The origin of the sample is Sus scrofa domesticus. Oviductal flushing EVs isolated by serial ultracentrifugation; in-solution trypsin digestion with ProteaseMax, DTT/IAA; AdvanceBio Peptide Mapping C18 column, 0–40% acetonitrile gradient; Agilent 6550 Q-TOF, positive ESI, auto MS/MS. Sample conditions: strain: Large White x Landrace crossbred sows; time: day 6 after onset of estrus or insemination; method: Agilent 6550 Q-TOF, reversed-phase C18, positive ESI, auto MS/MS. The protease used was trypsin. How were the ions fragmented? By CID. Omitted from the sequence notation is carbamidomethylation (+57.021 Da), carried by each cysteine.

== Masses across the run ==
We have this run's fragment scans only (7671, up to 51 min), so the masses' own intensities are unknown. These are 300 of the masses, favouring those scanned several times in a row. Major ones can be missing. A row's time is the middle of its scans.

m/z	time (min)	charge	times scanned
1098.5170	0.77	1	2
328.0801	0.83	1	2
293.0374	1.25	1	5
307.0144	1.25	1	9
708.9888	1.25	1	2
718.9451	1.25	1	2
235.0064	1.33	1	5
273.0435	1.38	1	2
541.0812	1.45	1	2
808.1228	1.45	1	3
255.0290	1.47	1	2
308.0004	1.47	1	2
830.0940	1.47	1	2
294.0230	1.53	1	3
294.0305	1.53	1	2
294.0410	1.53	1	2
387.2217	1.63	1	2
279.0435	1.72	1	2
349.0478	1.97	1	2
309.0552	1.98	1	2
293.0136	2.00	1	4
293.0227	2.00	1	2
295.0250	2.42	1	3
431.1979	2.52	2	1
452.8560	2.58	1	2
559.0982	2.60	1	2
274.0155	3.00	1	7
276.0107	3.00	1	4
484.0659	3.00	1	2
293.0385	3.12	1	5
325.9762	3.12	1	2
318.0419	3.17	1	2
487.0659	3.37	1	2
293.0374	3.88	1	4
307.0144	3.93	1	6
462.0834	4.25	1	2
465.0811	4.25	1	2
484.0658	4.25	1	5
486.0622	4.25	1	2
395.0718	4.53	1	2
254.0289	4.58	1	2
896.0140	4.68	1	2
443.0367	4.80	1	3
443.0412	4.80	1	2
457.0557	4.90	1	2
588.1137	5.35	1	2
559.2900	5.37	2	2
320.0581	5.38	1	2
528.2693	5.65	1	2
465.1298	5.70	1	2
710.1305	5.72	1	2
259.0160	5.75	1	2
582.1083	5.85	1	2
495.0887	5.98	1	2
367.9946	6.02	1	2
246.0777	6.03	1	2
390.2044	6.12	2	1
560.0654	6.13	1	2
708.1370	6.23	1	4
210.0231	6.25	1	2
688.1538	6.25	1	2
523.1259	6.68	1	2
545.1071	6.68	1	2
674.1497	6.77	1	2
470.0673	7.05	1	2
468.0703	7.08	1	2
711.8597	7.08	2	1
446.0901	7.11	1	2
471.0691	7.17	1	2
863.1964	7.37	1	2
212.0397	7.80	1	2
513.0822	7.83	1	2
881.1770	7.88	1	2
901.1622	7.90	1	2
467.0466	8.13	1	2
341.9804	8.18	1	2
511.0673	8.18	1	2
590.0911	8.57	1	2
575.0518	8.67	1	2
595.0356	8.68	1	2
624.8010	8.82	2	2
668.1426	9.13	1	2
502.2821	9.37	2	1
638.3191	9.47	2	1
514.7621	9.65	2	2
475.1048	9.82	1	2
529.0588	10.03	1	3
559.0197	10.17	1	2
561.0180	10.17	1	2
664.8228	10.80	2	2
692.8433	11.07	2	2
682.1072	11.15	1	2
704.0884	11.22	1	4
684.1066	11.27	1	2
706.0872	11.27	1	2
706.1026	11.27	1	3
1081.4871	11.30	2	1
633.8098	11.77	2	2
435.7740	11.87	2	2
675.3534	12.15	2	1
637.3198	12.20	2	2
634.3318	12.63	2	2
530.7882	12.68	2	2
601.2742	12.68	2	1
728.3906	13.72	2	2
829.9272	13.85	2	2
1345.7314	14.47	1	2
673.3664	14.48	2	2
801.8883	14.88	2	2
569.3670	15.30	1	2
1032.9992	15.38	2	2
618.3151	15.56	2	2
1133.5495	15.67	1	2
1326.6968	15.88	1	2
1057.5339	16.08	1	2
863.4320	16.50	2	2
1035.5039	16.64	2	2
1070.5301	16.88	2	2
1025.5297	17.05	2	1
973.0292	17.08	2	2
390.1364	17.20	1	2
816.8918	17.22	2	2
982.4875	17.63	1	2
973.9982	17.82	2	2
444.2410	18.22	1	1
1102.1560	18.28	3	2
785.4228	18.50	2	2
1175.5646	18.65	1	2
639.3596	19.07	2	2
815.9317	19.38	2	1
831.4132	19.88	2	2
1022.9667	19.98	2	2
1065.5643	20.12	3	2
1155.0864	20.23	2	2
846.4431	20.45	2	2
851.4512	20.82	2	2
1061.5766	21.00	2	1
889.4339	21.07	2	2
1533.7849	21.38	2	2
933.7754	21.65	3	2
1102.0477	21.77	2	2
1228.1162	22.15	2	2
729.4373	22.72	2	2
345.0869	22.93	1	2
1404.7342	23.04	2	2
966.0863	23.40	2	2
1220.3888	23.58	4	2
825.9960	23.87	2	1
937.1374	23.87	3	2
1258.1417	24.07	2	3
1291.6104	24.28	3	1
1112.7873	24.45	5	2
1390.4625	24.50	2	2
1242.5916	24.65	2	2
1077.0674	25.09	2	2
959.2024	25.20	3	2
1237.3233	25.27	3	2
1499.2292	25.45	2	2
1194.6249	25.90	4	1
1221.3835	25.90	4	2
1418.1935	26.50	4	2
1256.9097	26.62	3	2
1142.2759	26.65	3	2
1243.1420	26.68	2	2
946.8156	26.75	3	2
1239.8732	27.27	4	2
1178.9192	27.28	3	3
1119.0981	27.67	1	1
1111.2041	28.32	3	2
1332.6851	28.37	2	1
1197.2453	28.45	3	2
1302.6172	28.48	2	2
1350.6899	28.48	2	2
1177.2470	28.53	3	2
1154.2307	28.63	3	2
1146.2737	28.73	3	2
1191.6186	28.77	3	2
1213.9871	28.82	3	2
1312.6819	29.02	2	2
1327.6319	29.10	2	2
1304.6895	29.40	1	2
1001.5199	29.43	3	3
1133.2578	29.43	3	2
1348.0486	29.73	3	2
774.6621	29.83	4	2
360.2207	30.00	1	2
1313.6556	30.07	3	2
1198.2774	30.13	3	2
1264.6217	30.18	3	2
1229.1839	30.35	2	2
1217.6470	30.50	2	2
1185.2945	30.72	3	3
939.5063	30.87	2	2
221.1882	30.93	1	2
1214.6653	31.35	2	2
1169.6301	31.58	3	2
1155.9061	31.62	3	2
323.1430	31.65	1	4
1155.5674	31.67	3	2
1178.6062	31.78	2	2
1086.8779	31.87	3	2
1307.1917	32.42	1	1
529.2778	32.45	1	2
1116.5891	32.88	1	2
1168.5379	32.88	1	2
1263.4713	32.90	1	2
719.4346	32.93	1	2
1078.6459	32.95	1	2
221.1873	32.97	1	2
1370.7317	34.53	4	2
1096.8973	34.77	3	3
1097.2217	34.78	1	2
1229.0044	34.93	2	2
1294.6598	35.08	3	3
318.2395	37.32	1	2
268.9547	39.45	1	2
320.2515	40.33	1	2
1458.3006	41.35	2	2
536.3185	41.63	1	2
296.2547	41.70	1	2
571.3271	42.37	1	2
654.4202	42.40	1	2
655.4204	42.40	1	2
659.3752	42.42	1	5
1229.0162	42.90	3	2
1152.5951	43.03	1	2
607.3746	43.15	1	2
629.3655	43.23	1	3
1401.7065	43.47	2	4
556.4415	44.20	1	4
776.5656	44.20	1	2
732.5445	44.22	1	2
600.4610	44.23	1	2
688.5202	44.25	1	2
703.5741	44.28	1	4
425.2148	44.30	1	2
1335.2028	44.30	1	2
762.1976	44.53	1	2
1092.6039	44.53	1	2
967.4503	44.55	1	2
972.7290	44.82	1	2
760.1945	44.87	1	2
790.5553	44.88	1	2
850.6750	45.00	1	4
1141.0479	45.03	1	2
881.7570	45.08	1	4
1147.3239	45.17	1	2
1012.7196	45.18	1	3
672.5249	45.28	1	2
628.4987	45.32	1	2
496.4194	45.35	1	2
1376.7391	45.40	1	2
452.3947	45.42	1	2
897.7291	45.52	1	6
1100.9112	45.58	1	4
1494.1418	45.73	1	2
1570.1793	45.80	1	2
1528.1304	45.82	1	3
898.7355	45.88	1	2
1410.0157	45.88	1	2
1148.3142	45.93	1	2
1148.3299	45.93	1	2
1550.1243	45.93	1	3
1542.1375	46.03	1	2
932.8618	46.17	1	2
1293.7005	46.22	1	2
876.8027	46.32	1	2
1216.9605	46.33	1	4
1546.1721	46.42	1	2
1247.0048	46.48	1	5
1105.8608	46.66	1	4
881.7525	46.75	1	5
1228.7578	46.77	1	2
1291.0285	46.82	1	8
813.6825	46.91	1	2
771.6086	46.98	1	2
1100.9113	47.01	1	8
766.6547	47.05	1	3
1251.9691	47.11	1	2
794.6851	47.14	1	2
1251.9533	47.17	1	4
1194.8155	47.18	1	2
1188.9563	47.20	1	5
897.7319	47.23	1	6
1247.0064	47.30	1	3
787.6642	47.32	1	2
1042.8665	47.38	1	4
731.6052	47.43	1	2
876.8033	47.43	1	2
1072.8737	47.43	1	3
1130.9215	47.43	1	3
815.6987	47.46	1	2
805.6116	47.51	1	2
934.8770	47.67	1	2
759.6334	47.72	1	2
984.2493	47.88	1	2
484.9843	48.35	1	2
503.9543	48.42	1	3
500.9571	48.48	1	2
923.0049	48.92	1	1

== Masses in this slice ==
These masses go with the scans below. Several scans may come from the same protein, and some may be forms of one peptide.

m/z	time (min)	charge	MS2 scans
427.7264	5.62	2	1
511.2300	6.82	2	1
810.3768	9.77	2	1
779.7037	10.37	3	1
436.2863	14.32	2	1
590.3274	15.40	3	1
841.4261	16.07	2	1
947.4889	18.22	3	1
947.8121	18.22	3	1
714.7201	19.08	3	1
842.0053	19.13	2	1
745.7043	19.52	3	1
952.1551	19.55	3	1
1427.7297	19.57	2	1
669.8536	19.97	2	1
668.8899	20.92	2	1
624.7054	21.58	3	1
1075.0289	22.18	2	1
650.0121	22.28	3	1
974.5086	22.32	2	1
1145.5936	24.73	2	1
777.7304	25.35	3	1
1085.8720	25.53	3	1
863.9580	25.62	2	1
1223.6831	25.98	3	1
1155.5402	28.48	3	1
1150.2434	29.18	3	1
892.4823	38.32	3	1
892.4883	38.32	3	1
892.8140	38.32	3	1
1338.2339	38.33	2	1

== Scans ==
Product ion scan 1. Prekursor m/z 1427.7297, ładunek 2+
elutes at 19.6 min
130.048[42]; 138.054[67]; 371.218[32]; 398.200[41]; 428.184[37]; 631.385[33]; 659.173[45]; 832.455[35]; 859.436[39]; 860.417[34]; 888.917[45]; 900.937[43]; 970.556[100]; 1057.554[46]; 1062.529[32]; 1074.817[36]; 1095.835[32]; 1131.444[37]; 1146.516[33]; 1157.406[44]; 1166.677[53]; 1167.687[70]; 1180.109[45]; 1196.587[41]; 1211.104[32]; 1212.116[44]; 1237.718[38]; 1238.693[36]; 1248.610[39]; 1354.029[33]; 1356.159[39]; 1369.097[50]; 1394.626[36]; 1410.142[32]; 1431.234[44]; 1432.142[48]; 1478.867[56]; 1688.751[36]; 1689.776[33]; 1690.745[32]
Peptide matches: {"ATFNPSQDQCNIQLAPVPEIQSVAVK": "possible, 60%", "something unlisted": "possible, 40%"}
Fragment matches: y6 631.385, y9 970.556, b10-H2O 1131.444, y11 1166.677, y11 iso1 1167.687, y22++ 1211.104, y12 1237.718, y14 1478.867, b15 1688.751

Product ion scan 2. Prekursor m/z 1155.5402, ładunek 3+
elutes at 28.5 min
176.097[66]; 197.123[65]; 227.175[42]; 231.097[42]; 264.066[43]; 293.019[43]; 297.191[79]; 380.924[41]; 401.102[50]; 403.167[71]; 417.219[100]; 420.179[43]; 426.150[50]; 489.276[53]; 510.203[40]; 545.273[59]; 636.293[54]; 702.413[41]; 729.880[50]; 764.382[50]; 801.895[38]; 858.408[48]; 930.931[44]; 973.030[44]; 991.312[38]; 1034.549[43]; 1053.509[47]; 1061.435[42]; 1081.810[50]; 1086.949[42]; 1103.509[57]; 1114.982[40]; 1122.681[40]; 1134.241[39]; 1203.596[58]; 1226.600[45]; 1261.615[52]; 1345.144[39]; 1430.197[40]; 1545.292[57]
Peptide matches: {"DM(+15.99)VGSGALDAQPLLDYFQPVTQWLEEQNQR": "possible, 60%", "something unlisted": "possible, 40%"}
Fragment matches: y3 417.219, y4 545.273, y12++ 764.382

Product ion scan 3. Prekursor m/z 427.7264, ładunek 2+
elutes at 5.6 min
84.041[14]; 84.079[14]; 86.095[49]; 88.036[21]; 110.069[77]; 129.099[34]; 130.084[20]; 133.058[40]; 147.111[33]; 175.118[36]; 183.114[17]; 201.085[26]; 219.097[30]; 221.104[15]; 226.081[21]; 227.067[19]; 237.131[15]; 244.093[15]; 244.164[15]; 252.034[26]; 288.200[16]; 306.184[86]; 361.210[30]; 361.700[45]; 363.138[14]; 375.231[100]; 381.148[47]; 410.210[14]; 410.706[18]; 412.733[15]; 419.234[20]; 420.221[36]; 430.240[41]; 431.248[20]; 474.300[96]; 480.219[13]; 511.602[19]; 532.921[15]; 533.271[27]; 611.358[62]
Peptide matches: {"DQHVSLR": "confident, 98%"}
Fragment matches: Imm-L/I 86.095, Imm-H 110.069, y1 175.118, b2-H2O 226.081, b2-NH3 227.067, internal-HV 237.131, b2 244.093, y2 288.200, y5++ 306.184, y6-H2O++ 361.210, y6-NH3++ 361.700, b3-H2O 363.138, y3 375.231, b3 381.148, y4 474.300, b4 480.219, y5 611.358

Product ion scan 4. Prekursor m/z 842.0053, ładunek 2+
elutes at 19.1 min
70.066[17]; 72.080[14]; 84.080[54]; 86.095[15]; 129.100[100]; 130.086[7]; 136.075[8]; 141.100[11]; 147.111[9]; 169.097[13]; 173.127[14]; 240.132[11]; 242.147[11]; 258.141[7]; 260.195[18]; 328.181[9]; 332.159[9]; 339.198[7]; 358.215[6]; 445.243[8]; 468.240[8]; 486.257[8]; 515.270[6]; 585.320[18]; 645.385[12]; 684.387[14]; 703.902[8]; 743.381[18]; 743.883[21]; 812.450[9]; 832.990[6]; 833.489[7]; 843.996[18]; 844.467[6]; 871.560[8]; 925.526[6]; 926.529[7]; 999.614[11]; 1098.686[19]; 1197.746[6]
Peptide matches: {"KEVEVVQIIQASVIK": "confident, 99%"}
Fragment matches: Imm-V 72.080, Imm-K-NH3 84.080, Imm-L/I 86.095, y1-H2O 129.100, y1-NH3 130.086, y1 147.111, b2-H2O 240.132, internal-QI 242.147, b2 258.141, y2 260.195, internal-VEV 328.181, b3-H2O 339.198, b4-H2O 468.240, b4 486.257, b5 585.320, y6 645.385, b6 684.387, b13-NH3++ 703.902, b7 812.450, p-H2O++ 832.990, p-NH3++ 833.489, y8 871.560, b8 925.526, y9 999.614, y10 1098.686, y11 1197.746

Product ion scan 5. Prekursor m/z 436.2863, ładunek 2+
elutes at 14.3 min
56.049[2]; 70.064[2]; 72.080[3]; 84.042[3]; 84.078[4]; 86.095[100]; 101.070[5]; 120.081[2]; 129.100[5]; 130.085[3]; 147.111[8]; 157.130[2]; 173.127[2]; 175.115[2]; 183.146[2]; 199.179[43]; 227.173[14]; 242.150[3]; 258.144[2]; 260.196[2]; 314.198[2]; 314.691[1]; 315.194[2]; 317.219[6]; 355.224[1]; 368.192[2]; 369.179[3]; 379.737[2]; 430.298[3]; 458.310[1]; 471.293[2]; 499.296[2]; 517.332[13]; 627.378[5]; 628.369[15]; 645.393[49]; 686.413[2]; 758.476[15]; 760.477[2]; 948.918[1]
Peptide matches: {"LLQSLGLK": "confident, 99%"}
Fragment matches: Imm-L/I 86.095, Imm-Q 101.070, y1-H2O 129.100, y1-NH3 130.085, y1 147.111, a2 199.179, b2 227.173, internal-LQ 242.150, internal-SLG 258.144, y2 260.196, y6-H2O++ 314.198, y6-NH3++ 314.691, y3 317.219, y7++ 379.737, y4 430.298, y5 517.332, y6-H2O 627.378, y6-NH3 628.369, y6 645.393, y7 758.476

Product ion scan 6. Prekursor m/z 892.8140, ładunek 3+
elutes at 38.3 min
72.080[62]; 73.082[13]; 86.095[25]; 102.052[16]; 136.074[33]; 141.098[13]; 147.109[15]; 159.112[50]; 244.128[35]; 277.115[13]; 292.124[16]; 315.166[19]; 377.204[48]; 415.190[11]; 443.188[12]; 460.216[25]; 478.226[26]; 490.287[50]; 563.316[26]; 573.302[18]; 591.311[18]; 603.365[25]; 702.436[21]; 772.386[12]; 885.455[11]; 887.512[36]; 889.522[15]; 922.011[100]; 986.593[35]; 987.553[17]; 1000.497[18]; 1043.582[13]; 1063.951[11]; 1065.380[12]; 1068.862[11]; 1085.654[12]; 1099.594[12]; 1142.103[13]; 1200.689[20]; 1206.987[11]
Peptide matches: {"SVGAYLPAVFEEVLDVVNAVILTEK at M+1": "possible, 50%", "something unlisted": "possible, 50%"}
Fragment matches: Imm-V 72.080, Imm-L/I 86.095, Imm-Y 136.074, a2 159.112, b3 244.128, b4 315.166, y3 377.204, b5-H2O 460.216, b5 478.226, y4 490.287, a6 563.316, b6-H2O 573.302, b6 591.311, y5 603.365, y6 702.436, y8 887.512, y9 986.593, y10 1085.654, y11 1200.689

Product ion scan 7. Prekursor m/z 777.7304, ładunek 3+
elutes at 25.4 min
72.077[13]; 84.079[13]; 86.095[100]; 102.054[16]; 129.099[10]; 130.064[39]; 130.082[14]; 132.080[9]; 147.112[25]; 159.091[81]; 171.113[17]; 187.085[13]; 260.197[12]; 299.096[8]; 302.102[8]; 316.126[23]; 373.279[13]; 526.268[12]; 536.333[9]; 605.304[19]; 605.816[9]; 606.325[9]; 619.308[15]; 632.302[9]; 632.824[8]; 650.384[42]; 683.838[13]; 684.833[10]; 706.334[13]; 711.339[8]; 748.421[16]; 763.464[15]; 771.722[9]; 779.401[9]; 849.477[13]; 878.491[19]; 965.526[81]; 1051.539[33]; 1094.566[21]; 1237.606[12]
Peptide matches: {"IGLLDHVTSDWESDINYLLK": "confident, 99%"}
Fragment matches: Imm-K-NH3 84.079, Imm-L/I 86.095, Imm-E 102.054, y1 147.112, Imm-W 159.091, b2 171.113, y2 260.197, internal-WE 316.126, y3 373.279, b10++ 526.268, y4 536.333, b11++ 619.308, y10-NH3++ 632.302, y5 650.384, b12++ 683.838, b7 748.421, y6 763.464, p-H2O+++ 771.722, b8 849.477, y7 878.491, y8 965.526, b10 1051.539, y9 1094.566, b11 1237.606

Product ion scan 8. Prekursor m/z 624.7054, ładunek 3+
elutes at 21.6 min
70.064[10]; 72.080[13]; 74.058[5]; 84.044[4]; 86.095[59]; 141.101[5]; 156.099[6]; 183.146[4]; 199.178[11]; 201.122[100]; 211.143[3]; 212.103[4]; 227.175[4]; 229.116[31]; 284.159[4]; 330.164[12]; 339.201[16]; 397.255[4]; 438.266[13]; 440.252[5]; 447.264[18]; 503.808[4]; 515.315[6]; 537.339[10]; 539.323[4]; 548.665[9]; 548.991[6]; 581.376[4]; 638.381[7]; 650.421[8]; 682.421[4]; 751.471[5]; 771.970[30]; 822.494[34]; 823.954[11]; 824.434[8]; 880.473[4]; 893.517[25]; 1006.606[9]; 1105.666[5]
Peptide matches: {"DITPLQVVLPNTALHLK": "confident, 99%"}
Fragment matches: Imm-P 70.064, Imm-V 72.080, Imm-Q-NH3 84.044, Imm-L/I 86.095, a2 201.122, internal-PL 211.143, internal-PN 212.103, b2 229.116, b3 330.164, internal-PLQ 339.201, y3 397.255, internal-TPLQ 440.252, y8++ 447.264, y9++ 503.808, internal-PLQVV 537.339, y15+++ 548.665, y5 581.376, internal-PLQVVL 650.421, y6 682.421, y14++ 771.970, y15++ 822.494, y8 893.517, y9 1006.606, y10 1105.666

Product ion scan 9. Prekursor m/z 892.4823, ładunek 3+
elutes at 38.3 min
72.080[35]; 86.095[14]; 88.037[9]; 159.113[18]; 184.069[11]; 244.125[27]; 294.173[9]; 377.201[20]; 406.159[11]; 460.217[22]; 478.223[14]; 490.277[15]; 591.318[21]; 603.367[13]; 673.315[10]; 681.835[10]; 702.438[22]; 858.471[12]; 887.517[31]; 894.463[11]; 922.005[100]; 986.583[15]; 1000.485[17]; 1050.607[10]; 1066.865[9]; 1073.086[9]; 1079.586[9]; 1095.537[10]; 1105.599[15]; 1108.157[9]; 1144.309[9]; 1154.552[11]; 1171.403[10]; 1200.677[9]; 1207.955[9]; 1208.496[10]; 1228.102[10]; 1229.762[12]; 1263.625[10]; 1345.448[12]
Peptide matches: {"SVGAYLPAVFEEVLDVVNAVILTEK": "probable, 90%"}
Fragment matches: Imm-V 72.080, Imm-L/I 86.095, a2 159.113, b3 244.125, y3 377.201, internal-FEE 406.159, b5-H2O 460.217, b5 478.223, b6 591.318, y5 603.367, internal-PAVFEE 673.315, y6 702.438, b9 858.471, y8 887.517, y9 986.583, y11 1200.677, b12 1263.625

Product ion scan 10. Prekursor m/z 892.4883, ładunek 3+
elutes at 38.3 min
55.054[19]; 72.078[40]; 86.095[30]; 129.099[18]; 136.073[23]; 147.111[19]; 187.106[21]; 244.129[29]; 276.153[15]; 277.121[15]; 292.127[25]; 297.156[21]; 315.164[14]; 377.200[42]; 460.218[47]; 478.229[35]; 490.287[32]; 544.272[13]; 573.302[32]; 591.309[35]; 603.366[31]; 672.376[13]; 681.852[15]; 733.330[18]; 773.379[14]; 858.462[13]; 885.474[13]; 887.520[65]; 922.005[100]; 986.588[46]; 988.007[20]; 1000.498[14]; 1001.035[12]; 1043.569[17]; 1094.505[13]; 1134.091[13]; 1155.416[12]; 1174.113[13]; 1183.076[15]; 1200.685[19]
The same precursor as scan 9 and at about the same time. The peaks in common include scan 9's b5, b6, b9, y3, y5, y8, y9 and y11.
Peptide matches: {"SVGAYLPAVFEEVLDVVNAVILTEK": "confident, 99%"}
Fragment matches: Imm-V 72.078, Imm-L/I 86.095, Imm-Y 136.073, y1 147.111, b2 187.106, b3 244.129, y2 276.153, internal-GAY 292.127, b4-H2O 297.156, b4 315.164, y3 377.200, b5-H2O 460.218, b5 478.229, y4 490.287, internal-PAVFE 544.272, b6-H2O 573.302, b6 591.309, y5 603.366, b9 858.462, y8 887.520, y9 986.588, y11 1200.685

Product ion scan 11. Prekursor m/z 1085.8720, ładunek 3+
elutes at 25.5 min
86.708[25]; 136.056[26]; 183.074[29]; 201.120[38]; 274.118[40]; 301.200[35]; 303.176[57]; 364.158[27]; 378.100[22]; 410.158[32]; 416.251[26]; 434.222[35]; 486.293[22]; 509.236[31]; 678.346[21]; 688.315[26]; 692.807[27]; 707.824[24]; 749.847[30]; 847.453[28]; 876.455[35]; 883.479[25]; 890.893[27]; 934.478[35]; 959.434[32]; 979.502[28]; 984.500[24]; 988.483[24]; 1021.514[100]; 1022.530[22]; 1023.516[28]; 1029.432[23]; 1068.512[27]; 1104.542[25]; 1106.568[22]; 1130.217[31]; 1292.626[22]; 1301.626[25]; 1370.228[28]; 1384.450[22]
Peptide matches: {"VQDSGSFIACGSQLGTATLLEVSSGLCTLQR": "possible, 60%", "something unlisted": "possible, 40%"}
Fragment matches: y2 303.176, y7 847.453, y8 934.478, y9 1021.514

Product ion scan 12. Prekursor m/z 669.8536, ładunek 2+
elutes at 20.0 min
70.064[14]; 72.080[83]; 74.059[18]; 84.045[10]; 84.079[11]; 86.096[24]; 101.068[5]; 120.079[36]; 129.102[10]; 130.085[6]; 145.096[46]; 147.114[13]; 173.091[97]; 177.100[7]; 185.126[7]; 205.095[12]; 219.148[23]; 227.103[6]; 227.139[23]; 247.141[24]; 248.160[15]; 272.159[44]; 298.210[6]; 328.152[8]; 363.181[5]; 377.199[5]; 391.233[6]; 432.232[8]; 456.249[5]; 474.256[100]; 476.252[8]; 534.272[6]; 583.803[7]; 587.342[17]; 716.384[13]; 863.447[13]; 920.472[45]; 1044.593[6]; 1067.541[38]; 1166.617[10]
Peptide matches: {"TAVFGFEIPETK": "confident, 99%"}
Fragment matches: Imm-P 70.064, Imm-V 72.080, a1 74.059, Imm-E-H2O 84.045, Imm-K-NH3 84.079, Imm-L/I 86.096, Imm-F 120.079, y1-H2O 129.102, y1-NH3 130.085, a2 145.096, y1 147.114, b2 173.091, internal-FG-CO 177.100, internal-FG 205.095, internal-PE 227.103, y2 248.160, b3 272.159, internal-PET 328.152, y3 377.199, y7++ 432.232, y4-H2O 456.249, y4 474.256, b5 476.252, y9++ 534.272, y10++ 583.803, y5 587.342, y6 716.384, y7 863.447, y8 920.472, y9 1067.541, y10 1166.617

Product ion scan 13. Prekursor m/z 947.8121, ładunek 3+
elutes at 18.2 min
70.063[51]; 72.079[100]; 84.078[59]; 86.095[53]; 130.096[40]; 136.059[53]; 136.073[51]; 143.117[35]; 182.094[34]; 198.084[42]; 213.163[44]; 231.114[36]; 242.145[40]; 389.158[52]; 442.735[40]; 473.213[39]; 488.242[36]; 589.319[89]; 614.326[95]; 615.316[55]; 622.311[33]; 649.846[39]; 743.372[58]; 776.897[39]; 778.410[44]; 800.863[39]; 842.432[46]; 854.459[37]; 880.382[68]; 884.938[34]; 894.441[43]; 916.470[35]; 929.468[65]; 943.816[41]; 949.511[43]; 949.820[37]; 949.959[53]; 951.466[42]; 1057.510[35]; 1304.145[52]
Peptide matches: {"DRAVFPQN(+0.98)GLVVSSVDVQSVEPVDQR": "unlikely, 35%", "DRAVFPQNGLVVSSVDVQSVEPVDQR at M+1": "unlikely, 15%", "DRAVFPQ(+0.98)NGLVVSSVDVQSVEPVDQR": "unlikely, 5%", "something unlisted": "possible, 45%"}
Fragment matches, assuming the first: Imm-P 70.063, Imm-V 72.079, Imm-L/I 86.095, b5 589.319, y5 614.326, y6 743.372, b15-H2O++ 776.897, y7 842.432, y8 929.468, y9 1057.510

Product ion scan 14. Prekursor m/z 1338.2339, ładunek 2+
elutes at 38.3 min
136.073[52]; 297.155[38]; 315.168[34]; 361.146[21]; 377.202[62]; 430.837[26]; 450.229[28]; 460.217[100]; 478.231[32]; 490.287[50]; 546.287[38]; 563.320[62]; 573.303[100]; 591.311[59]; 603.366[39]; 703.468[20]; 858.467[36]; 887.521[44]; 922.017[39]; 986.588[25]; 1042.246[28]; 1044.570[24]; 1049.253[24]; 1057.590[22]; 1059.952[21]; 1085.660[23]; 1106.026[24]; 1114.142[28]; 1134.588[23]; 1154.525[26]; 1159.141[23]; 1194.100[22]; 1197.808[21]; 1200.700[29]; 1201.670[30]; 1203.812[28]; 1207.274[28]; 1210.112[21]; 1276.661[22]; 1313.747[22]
Same neutral mass as scan 10, at another charge and at about the same time. The peaks in common include scan 10's b6, b9, y3, y4, y5, y8, y9 and y11.
Peptide matches: {"SVGAYLPAVFEEVLDVVNAVILTEK": "confident, 99%"}
Fragment matches: Imm-Y 136.073, b4-H2O 297.155, b4 315.168, y3 377.202, b5-H2O 460.217, b5 478.231, y4 490.287, a6 563.320, b6-H2O 573.303, b6 591.311, y5 603.366, b9 858.467, y8 887.521, y9 986.588, y10 1085.660, b11 1134.588, y11 1200.700, y12 1313.747

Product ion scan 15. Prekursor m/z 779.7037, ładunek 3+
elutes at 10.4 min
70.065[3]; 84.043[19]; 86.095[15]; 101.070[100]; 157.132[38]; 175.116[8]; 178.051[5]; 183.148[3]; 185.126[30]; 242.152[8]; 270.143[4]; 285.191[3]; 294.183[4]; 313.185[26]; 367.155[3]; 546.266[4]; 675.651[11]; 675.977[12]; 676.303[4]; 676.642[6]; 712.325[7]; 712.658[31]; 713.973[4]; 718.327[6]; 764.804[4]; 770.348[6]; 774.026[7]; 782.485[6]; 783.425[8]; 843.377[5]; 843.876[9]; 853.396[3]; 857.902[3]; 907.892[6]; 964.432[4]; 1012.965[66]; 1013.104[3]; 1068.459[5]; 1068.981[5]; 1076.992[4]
Peptide matches: {"ALQPLEEGEDEEKVSHQAGDR": "probable, 90%"}
Fragment matches: Imm-P 70.065, Imm-E-H2O 84.043, Imm-L/I 86.095, Imm-Q 101.070, a2 157.132, y1 175.116, b2 185.126, a3 285.191, b3 313.185, y5 546.266, y19+++ 718.327, y7 770.348, p-NH3+++ 774.026, y15++ 843.377, y15++ iso1 843.876, y16++ 907.892, y17++ 964.432, y18++ 1012.965, y19-NH3++ 1068.459, y19++ 1076.992

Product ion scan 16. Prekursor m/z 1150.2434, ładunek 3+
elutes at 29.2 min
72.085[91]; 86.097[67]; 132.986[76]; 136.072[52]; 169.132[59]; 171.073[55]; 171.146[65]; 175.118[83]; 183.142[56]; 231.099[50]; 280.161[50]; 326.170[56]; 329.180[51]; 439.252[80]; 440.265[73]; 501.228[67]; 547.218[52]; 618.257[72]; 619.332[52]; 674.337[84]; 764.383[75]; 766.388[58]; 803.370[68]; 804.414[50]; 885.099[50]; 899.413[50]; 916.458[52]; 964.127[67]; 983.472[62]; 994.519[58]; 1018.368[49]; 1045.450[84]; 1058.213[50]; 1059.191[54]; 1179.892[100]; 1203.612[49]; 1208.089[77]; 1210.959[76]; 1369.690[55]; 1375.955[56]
Peptide matches: {"DMVGSGALDAQPLLDYFQPVTQWLEEQNQR": "probable, 90%"}
Fragment matches: Imm-L/I 86.097, y1 175.118, internal-VTQ 329.180, internal-PLLD 439.252, b6 547.218, b7 618.257, y12++ 764.383, y6 803.370, y7-NH3 899.413, y7 916.458, y15++ 983.472, b11 1045.450

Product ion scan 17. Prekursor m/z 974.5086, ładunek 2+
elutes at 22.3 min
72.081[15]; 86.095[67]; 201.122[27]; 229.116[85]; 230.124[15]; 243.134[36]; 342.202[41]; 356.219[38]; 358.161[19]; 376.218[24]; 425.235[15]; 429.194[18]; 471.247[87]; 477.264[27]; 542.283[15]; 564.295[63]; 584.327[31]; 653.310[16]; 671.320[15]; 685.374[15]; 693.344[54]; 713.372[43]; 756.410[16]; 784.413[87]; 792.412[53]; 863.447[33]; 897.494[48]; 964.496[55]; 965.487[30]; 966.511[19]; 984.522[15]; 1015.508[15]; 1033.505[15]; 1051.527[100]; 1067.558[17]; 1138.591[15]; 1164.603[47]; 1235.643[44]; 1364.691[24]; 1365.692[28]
Peptide matches: {"DLLELEALSTAVESTGTAK": "confident, 99%"}
Fragment matches: Imm-V 72.081, Imm-L/I 86.095, a2 201.122, b2 229.116, internal-LE 243.134, b3 342.202, internal-LLE 356.219, y4 376.218, b4 471.247, y5 477.264, y6 564.295, b5 584.327, a6 685.374, y7 693.344, b6 713.372, a7 756.410, b7 784.413, y8 792.412, y9 863.447, b8 897.494, y10 964.496, p-H2O++ 965.487, b9-H2O 966.511, b9 984.522, y11-H2O 1033.505, y11 1051.527, b10-H2O 1067.558, b11-H2O 1138.591, y12 1164.603, y13 1235.643, y14 1364.691, y14 iso1 1365.692

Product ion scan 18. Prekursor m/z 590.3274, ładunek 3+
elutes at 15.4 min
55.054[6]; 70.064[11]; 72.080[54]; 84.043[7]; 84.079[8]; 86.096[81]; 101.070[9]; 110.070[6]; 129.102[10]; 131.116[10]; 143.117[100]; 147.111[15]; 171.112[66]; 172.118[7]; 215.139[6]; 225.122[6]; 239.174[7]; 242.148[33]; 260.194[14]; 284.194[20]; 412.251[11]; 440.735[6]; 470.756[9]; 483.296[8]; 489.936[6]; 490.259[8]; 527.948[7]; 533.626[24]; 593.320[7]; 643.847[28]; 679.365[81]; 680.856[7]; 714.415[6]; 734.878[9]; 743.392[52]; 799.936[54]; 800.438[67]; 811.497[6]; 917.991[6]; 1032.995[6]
Peptide matches: {"AVLQAGSSRPWQEVLK": "probable, 90%"}
Fragment matches: Imm-P 70.064, Imm-V 72.080, Imm-E-H2O 84.043, Imm-L/I 86.096, Imm-Q 101.070, y1-H2O 129.102, a2 143.117, y1 147.111, b2 171.112, internal-LQ 242.148, y2 260.194, b3 284.194, b4 412.251, b5 483.296, y14+++ 533.626, y11++ 643.847, y12++ 679.365, y13-NH3++ 734.878, y13++ 743.392, y14++ 799.936, y14++ iso1 800.438

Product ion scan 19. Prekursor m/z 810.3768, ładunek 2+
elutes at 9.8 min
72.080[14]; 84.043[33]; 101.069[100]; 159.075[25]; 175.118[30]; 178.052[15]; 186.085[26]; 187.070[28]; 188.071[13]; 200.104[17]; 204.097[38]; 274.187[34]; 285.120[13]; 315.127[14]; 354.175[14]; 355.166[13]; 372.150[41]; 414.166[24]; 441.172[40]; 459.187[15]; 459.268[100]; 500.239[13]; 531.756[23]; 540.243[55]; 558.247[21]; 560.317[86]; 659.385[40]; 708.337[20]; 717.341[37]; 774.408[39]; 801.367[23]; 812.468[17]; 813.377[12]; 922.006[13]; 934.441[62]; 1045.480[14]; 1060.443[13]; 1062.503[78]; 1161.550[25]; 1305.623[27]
Peptide matches: {"DAQGSVQCDVTGQVR": "confident, 99%"}
Fragment matches: Imm-V 72.080, Imm-Q-NH3 84.043, Imm-Q 101.069, a2 159.075, y1 175.118, b2 187.070, internal-AQ 200.104, y2 274.187, b3 315.127, b4 372.150, b5-H2O 441.172, b5 459.187, y4 459.268, y9++ 531.756, b6-H2O 540.243, b6 558.247, y5 560.317, y6 659.385, y13-H2O++ 708.337, y13++ 717.341, y7 774.408, p-H2O++ 801.367, y8 934.441, y9-NH3 1045.480, b10 1060.443, y9 1062.503, y10 1161.550, y12 1305.623

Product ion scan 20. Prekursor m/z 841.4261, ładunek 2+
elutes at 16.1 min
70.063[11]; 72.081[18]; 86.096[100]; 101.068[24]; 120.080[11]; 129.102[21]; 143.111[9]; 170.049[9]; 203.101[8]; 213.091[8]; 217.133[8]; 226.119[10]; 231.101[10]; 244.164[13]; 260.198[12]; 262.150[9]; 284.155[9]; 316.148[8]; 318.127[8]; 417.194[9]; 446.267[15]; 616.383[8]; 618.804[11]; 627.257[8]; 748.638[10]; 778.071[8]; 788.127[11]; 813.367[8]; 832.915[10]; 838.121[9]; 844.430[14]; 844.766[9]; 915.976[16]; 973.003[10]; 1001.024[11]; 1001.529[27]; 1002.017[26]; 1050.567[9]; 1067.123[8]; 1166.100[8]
Peptide matches: {"YPQTGNYELAVALSR": "possible, 60%", "KEGWGGGGTRSVTFSR": "unlikely, 15%", "something unlisted": "unlikely, 25%"}
The fragments do not clearly separate these candidates.
Fragment matches, assuming the first: Imm-P 70.063, Imm-V 72.081, Imm-L/I 86.096, y2 262.150, y4 446.267, y6 616.383, p-NH3++ 832.915

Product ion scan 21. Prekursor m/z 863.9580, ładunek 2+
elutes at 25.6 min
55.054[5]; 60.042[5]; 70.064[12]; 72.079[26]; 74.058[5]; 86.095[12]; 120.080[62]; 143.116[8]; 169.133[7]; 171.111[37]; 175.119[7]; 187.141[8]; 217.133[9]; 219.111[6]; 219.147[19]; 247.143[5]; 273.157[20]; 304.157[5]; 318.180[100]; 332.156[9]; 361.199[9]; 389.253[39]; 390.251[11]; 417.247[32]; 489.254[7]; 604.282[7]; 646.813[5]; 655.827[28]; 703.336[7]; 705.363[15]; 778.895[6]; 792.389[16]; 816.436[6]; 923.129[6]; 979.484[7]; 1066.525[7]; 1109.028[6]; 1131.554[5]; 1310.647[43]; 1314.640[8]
Peptide matches: {"VAFVPFSYLVDQWR": "confident, 99%"}
Fragment matches: Imm-P 70.064, Imm-V 72.079, Imm-L/I 86.095, Imm-F 120.080, a2 143.116, b2 171.111, y1 175.119, internal-AF 219.111, internal-FV-CO 219.147, internal-FV 247.143, b3 318.180, y2 361.199, a4 389.253, b4 417.247, y3 489.254, y4 604.282, y10-H2O++ 646.813, y10++ 655.827, y11++ 705.363, y12++ 778.895, y6 816.436, y7 979.484, y8 1066.525, y10 1310.647

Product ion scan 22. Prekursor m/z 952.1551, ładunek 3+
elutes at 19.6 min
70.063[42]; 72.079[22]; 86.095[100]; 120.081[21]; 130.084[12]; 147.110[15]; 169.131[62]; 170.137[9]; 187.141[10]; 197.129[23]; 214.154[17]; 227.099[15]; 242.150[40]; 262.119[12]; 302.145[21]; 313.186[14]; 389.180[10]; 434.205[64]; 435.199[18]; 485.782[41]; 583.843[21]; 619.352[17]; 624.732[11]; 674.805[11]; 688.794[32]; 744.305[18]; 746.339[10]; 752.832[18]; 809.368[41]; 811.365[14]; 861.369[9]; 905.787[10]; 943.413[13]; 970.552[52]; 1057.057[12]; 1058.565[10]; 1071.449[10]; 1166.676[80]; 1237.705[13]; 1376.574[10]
Peptide matches: {"ATFNPSQDQCNIQLAPVPEIQSVAVK": "probable, 90%"}
Fragment matches: Imm-P 70.063, Imm-V 72.079, Imm-L/I 86.095, Imm-F 120.081, y1-NH3 130.084, y1 147.110, internal-PV-CO 169.131, internal-PV 197.129, internal-IQ-CO 214.154, internal-IQ 242.150, internal-FN 262.119, b3-H2O 302.145, internal-QLA 313.186, b4 434.205, y9++ 485.782, y11++ 583.843, y12++ 619.352, b7 746.339, b8 861.369, y9 970.552, y11 1166.676, y12 1237.705, b12 1376.574

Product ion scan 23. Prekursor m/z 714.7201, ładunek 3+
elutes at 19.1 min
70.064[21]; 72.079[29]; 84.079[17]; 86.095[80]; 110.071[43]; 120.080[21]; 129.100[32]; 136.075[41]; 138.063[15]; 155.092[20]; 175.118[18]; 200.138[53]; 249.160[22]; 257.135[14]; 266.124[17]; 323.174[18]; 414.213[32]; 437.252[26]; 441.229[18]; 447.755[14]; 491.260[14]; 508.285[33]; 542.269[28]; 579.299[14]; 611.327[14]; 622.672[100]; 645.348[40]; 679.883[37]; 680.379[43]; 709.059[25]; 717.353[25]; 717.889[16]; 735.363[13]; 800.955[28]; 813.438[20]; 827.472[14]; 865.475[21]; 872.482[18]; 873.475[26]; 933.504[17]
Peptide matches: {"LYHQLEPLYLNLHAYVR": "confident, 99%"}
Fragment matches: Imm-P 70.064, Imm-V 72.079, Imm-L/I 86.095, Imm-H 110.071, Imm-Y 136.075, y1 175.118, a2 249.160, internal-HQ 266.124, y5++ 323.174, b3 414.213, y3 437.252, b7++ 441.229, y4-NH3 491.260, y4 508.285, b4 542.269, b9++ 579.299, y15+++ 622.672, y5 645.348, y11++ 679.883, y11++ iso1 680.379, p-NH3+++ 709.059, y13++ 800.955, y7 872.482, y15++ 933.504

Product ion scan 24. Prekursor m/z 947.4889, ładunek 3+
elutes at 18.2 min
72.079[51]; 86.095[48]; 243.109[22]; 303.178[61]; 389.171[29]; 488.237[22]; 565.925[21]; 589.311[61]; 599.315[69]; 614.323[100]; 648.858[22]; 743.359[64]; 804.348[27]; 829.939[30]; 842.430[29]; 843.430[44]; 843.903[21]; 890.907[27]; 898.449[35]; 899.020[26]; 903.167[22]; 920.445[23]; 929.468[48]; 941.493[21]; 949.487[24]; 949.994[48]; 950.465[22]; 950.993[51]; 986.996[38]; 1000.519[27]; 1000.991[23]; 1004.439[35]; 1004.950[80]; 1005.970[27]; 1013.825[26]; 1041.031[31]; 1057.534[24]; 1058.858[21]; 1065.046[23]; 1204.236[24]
Peptide matches: {"DRAVFPQNGLVVSSVDVQSVEPVDQR": "probable, 90%"}
Fragment matches: Imm-V 72.079, Imm-L/I 86.095, internal-QN 243.109, y2 303.178, b5 589.311, b11++ 599.315, y5 614.323, b12++ 648.858, y6 743.359, y7 842.430, y8 929.468, p-H2O+++ 941.493, b20-NH3++ 1041.031, y9 1057.534

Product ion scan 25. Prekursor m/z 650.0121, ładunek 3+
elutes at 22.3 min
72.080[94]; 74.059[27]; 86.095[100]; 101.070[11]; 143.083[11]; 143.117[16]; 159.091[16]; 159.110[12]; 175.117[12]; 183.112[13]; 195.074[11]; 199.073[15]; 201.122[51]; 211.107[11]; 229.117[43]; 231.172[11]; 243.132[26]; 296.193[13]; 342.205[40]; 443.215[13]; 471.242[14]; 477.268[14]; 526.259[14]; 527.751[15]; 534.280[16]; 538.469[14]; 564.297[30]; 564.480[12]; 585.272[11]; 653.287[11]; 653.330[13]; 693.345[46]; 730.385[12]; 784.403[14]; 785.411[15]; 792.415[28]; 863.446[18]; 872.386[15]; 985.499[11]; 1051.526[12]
Same neutral mass as scan 17, in a different charge state and at about the same time. Shared peaks include that scan's b4, b7, y5, y6, y7, y8, y9 and y11.
Peptide matches: {"DLLELEALSTAVESTGTAK": "confident, 99%"}
Fragment matches: Imm-V 72.080, y1++ 74.059, Imm-L/I 86.095, a2 201.122, b2-H2O 211.107, b2 229.117, internal-LE 243.132, b3 342.205, internal-ELEA 443.215, b4 471.242, y5 477.268, y11++ 526.259, y6 564.297, y7 693.345, y15-H2O++ 730.385, b7 784.403, y8 792.415, y9 863.446, y11 1051.526

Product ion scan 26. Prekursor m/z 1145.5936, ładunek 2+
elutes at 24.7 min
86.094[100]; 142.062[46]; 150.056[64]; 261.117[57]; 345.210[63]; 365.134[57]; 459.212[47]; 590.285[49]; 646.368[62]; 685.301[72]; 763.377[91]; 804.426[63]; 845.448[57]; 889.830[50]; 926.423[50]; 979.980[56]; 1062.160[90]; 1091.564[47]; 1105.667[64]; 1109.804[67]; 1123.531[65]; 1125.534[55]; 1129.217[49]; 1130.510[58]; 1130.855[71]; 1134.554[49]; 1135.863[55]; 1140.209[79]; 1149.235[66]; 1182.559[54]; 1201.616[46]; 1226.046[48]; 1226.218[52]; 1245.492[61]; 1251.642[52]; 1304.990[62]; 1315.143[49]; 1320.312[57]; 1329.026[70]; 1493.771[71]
Peptide matches: {"EQLENALGAISLEFESTLPTK": "possible, 60%", "something unlisted": "possible, 40%"}
Fragment matches: Imm-L/I 86.094, y3 345.210, y6 646.368, y11 1251.642

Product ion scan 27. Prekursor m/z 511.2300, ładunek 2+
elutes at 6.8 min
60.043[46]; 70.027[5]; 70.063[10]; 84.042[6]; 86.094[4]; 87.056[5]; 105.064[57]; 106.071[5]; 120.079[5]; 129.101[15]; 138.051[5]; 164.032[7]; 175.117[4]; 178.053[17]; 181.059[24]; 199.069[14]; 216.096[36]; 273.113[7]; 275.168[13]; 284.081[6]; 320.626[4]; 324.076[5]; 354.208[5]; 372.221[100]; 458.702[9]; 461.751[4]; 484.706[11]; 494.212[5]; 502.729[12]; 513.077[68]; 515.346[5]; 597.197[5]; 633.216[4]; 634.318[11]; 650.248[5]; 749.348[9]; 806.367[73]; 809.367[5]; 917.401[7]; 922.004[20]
Peptide matches: {"SQGDFDPGAK": "confident, 99%"}
Fragment matches: Imm-S 60.043, Imm-P 70.063, Imm-F 120.079, y1-H2O 129.101, b2-NH3 199.069, b2 216.096, y3 275.168, y4 372.221, p-NH3++ 502.729, b6-NH3 633.216, y6 634.318, b6 650.248, y7 749.348, y8 806.367, y9-NH3 917.401

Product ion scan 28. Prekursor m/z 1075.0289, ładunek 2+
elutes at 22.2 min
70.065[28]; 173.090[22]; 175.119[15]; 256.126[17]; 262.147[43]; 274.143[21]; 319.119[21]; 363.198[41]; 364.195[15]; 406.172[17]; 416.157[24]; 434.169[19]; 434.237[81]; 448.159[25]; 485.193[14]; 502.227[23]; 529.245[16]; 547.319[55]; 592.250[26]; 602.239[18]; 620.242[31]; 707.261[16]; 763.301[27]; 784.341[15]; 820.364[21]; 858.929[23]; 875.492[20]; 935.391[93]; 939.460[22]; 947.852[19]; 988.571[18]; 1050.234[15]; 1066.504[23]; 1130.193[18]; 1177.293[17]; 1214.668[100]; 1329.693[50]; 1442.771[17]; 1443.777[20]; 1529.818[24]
Peptide matches: {"TATCWSLDPELTNILATSR": "confident, 99%"}
Fragment matches: Imm-P 70.065, b2 173.090, y1 175.119, b3-H2O 256.126, y2 262.147, b3 274.143, y3 363.198, a4 406.172, b4-H2O 416.157, b4 434.169, y4 434.237, internal-WSLD 502.227, y5 547.319, a5 592.250, b5-H2O 602.239, b5 620.242, b7 820.364, y8 875.492, b8 935.391, y9 988.571, p-NH3++ 1066.504, y11 1214.668, y12 1329.693, y13 1442.771, y13 iso1 1443.777, y14 1529.818

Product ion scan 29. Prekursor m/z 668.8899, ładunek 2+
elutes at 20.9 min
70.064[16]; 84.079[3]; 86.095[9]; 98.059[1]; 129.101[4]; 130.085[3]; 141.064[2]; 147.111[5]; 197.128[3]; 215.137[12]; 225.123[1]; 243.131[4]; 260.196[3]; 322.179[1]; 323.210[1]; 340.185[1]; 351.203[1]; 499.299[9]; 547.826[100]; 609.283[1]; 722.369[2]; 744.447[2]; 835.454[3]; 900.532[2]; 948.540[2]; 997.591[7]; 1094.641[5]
Peptide matches: {"ELPPGVEELLLK": "confident, 99%"}
Fragment matches: Imm-P 70.064, Imm-K-NH3 84.079, Imm-L/I 86.095, y1-H2O 129.101, y1-NH3 130.085, y1 147.111, a2 215.137, b2-H2O 225.123, b2 243.131, y2 260.196, b3-H2O 322.179, b3 340.185, internal-PPGV 351.203, y9++ 499.299, y10++ 547.826, internal-PPGVEE 609.283, b7 722.369, y6 744.447, y8 900.532, y9 997.591, y10 1094.641

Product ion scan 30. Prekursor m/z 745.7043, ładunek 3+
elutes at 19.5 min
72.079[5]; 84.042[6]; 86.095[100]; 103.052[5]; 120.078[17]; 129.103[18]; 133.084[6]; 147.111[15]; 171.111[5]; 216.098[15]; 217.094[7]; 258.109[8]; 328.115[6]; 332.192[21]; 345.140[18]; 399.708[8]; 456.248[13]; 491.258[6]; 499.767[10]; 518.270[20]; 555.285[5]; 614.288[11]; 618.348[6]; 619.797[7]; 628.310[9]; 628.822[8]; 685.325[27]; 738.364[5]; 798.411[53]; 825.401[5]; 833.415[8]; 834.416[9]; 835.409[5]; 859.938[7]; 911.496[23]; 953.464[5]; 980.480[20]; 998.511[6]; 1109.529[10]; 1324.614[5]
Peptide matches: {"RQEEAALISQEFSEVWGQK": "confident, 99%"}
Fragment matches: Imm-V 72.079, Imm-L/I 86.095, Imm-F 120.078, y1-H2O 129.103, y1 147.111, internal-SQ 216.098, internal-QE 258.109, y3 332.192, internal-SQE 345.140, b7++ 399.708, b8++ 456.248, b9-NH3++ 491.258, b9++ 499.767, y4 518.270, b10-NH3++ 555.285, b5 614.288, b11-NH3++ 619.797, b11++ 628.310, b6 685.325, b7 798.411, y7 833.415, b8 911.496, y8 980.480, y9 1109.529, y11 1324.614

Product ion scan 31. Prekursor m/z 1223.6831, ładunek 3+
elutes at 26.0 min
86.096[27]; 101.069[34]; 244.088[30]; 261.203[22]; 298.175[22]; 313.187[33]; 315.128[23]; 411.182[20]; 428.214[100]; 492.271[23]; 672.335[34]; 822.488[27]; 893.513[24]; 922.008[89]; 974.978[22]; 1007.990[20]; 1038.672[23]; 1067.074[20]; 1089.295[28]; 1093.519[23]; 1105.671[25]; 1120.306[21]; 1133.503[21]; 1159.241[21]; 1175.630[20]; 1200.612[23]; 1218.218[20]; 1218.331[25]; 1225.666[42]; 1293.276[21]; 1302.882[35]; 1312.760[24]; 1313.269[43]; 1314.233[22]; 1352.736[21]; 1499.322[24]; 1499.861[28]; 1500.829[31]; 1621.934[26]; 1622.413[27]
Against scan 8, this peptide measures about 1796.93 Da heavier. Shared peaks include that scan's y8, y10 and y15++.
Peptide matches: {"LAQDPFPLYPGEVLEKDITPLQVVLPNTALHLK": "possible, 60%", "something unlisted": "possible, 40%"}
Fragment matches: Imm-L/I 86.096, b3 313.187, internal-AQD 315.128, b4-NH3 411.182, b4 428.214, b6 672.335, y15++ 822.488, y8 893.513, y10 1105.671, y24++ 1312.760, y24++ iso1 1313.269

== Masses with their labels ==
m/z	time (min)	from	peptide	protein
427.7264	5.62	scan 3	DQHVSLR	ACE
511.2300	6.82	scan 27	SQGDFDPGAK	ACE
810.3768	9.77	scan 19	DAQGSVQCDVTGQVR	MVP
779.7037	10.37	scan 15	ALQPLEEGEDEEKVSHQAGDR	MVP
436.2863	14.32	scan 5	LLQSLGLK	MVP
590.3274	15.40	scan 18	AVLQAGSSRPWQEVLK	ACE
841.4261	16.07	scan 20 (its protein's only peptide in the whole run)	YPQTGNYELAVALSR (uncertain)	DDOST, if the peptide is right (rests on one peptide)
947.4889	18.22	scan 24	DRAVFPQNGLVVSSVDVQSVEPVDQR	MVP
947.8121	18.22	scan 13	DRAVFPQN(+0.98)GLVVSSVDVQSVEPVDQR (only a guess)	MVP, if the peptide is right
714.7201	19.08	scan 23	LYHQLEPLYLNLHAYVR	ACE
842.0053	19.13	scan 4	KEVEVVQIIQASVIK	MVP
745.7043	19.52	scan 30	RQEEAALISQEFSEVWGQK	ACE
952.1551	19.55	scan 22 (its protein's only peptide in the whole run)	ATFNPSQDQCNIQLAPVPEIQSVAVK	PODXL (rests on one peptide)
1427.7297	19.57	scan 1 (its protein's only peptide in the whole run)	ATFNPSQDQCNIQLAPVPEIQSVAVK (uncertain)	PODXL, if the peptide is right (rests on one peptide)
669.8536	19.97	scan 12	TAVFGFEIPETK	MVP
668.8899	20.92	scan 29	ELPPGVEELLLK	MVP
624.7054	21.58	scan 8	DITPLQVVLPNTALHLK	MVP
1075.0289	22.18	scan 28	TATCWSLDPELTNILATSR	ACE
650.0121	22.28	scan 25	DLLELEALSTAVESTGTAK	MVP
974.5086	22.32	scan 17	DLLELEALSTAVESTGTAK	MVP
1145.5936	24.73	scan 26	EQLENALGAISLEFESTLPTK (uncertain)	DNAI2, if the peptide is right
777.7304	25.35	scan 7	IGLLDHVTSDWESDINYLLK	ACE
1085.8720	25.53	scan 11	VQDSGSFIACGSQLGTATLLEVSSGLCTLQR (uncertain)	DNAI2, if the peptide is right
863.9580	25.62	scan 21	VAFVPFSYLVDQWR	ACE
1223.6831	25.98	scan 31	LAQDPFPLYPGEVLEKDITPLQVVLPNTALHLK (uncertain)	MVP, if the peptide is right
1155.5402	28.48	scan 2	DM(+15.99)VGSGALDAQPLLDYFQPVTQWLEEQNQR (uncertain)	ACE, if the peptide is right
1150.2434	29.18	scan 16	DMVGSGALDAQPLLDYFQPVTQWLEEQNQR	ACE
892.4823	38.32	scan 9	SVGAYLPAVFEEVLDVVNAVILTEK	MVP
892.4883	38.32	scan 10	SVGAYLPAVFEEVLDVVNAVILTEK	MVP
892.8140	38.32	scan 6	SVGAYLPAVFEEVLDVVNAVILTEK at M+1 (uncertain)	MVP, if the peptide is right
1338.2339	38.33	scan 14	SVGAYLPAVFEEVLDVVNAVILTEK	MVP

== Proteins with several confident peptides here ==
- Scans 3, 7, 16, 18, 21, 23, 27, 28 and 30: 9 peptides of Angiotensin-converting enzyme (ACE, F1RRW5). These scans cover residues 86-104, 166-184, 247-263, 407-413, 441-460, 574-619, 1063-1076 and 1110-1119 of its 1309 residues. Scan 2 may belong here too.
- Scans 4, 5, 8, 9, 10, 12, 14, 15, 17, 19, 24, 25 and 29: 10 peptides of Major vault protein (MVP, A0A4X1TW99). These scans cover residues 68-82, 108-124, 155-169, 200-224, 336-356, 418-429, 601-612, 624-649, 705-723 and 821-828 of its 900 residues. Scans 6, 13 and 31 may belong here too.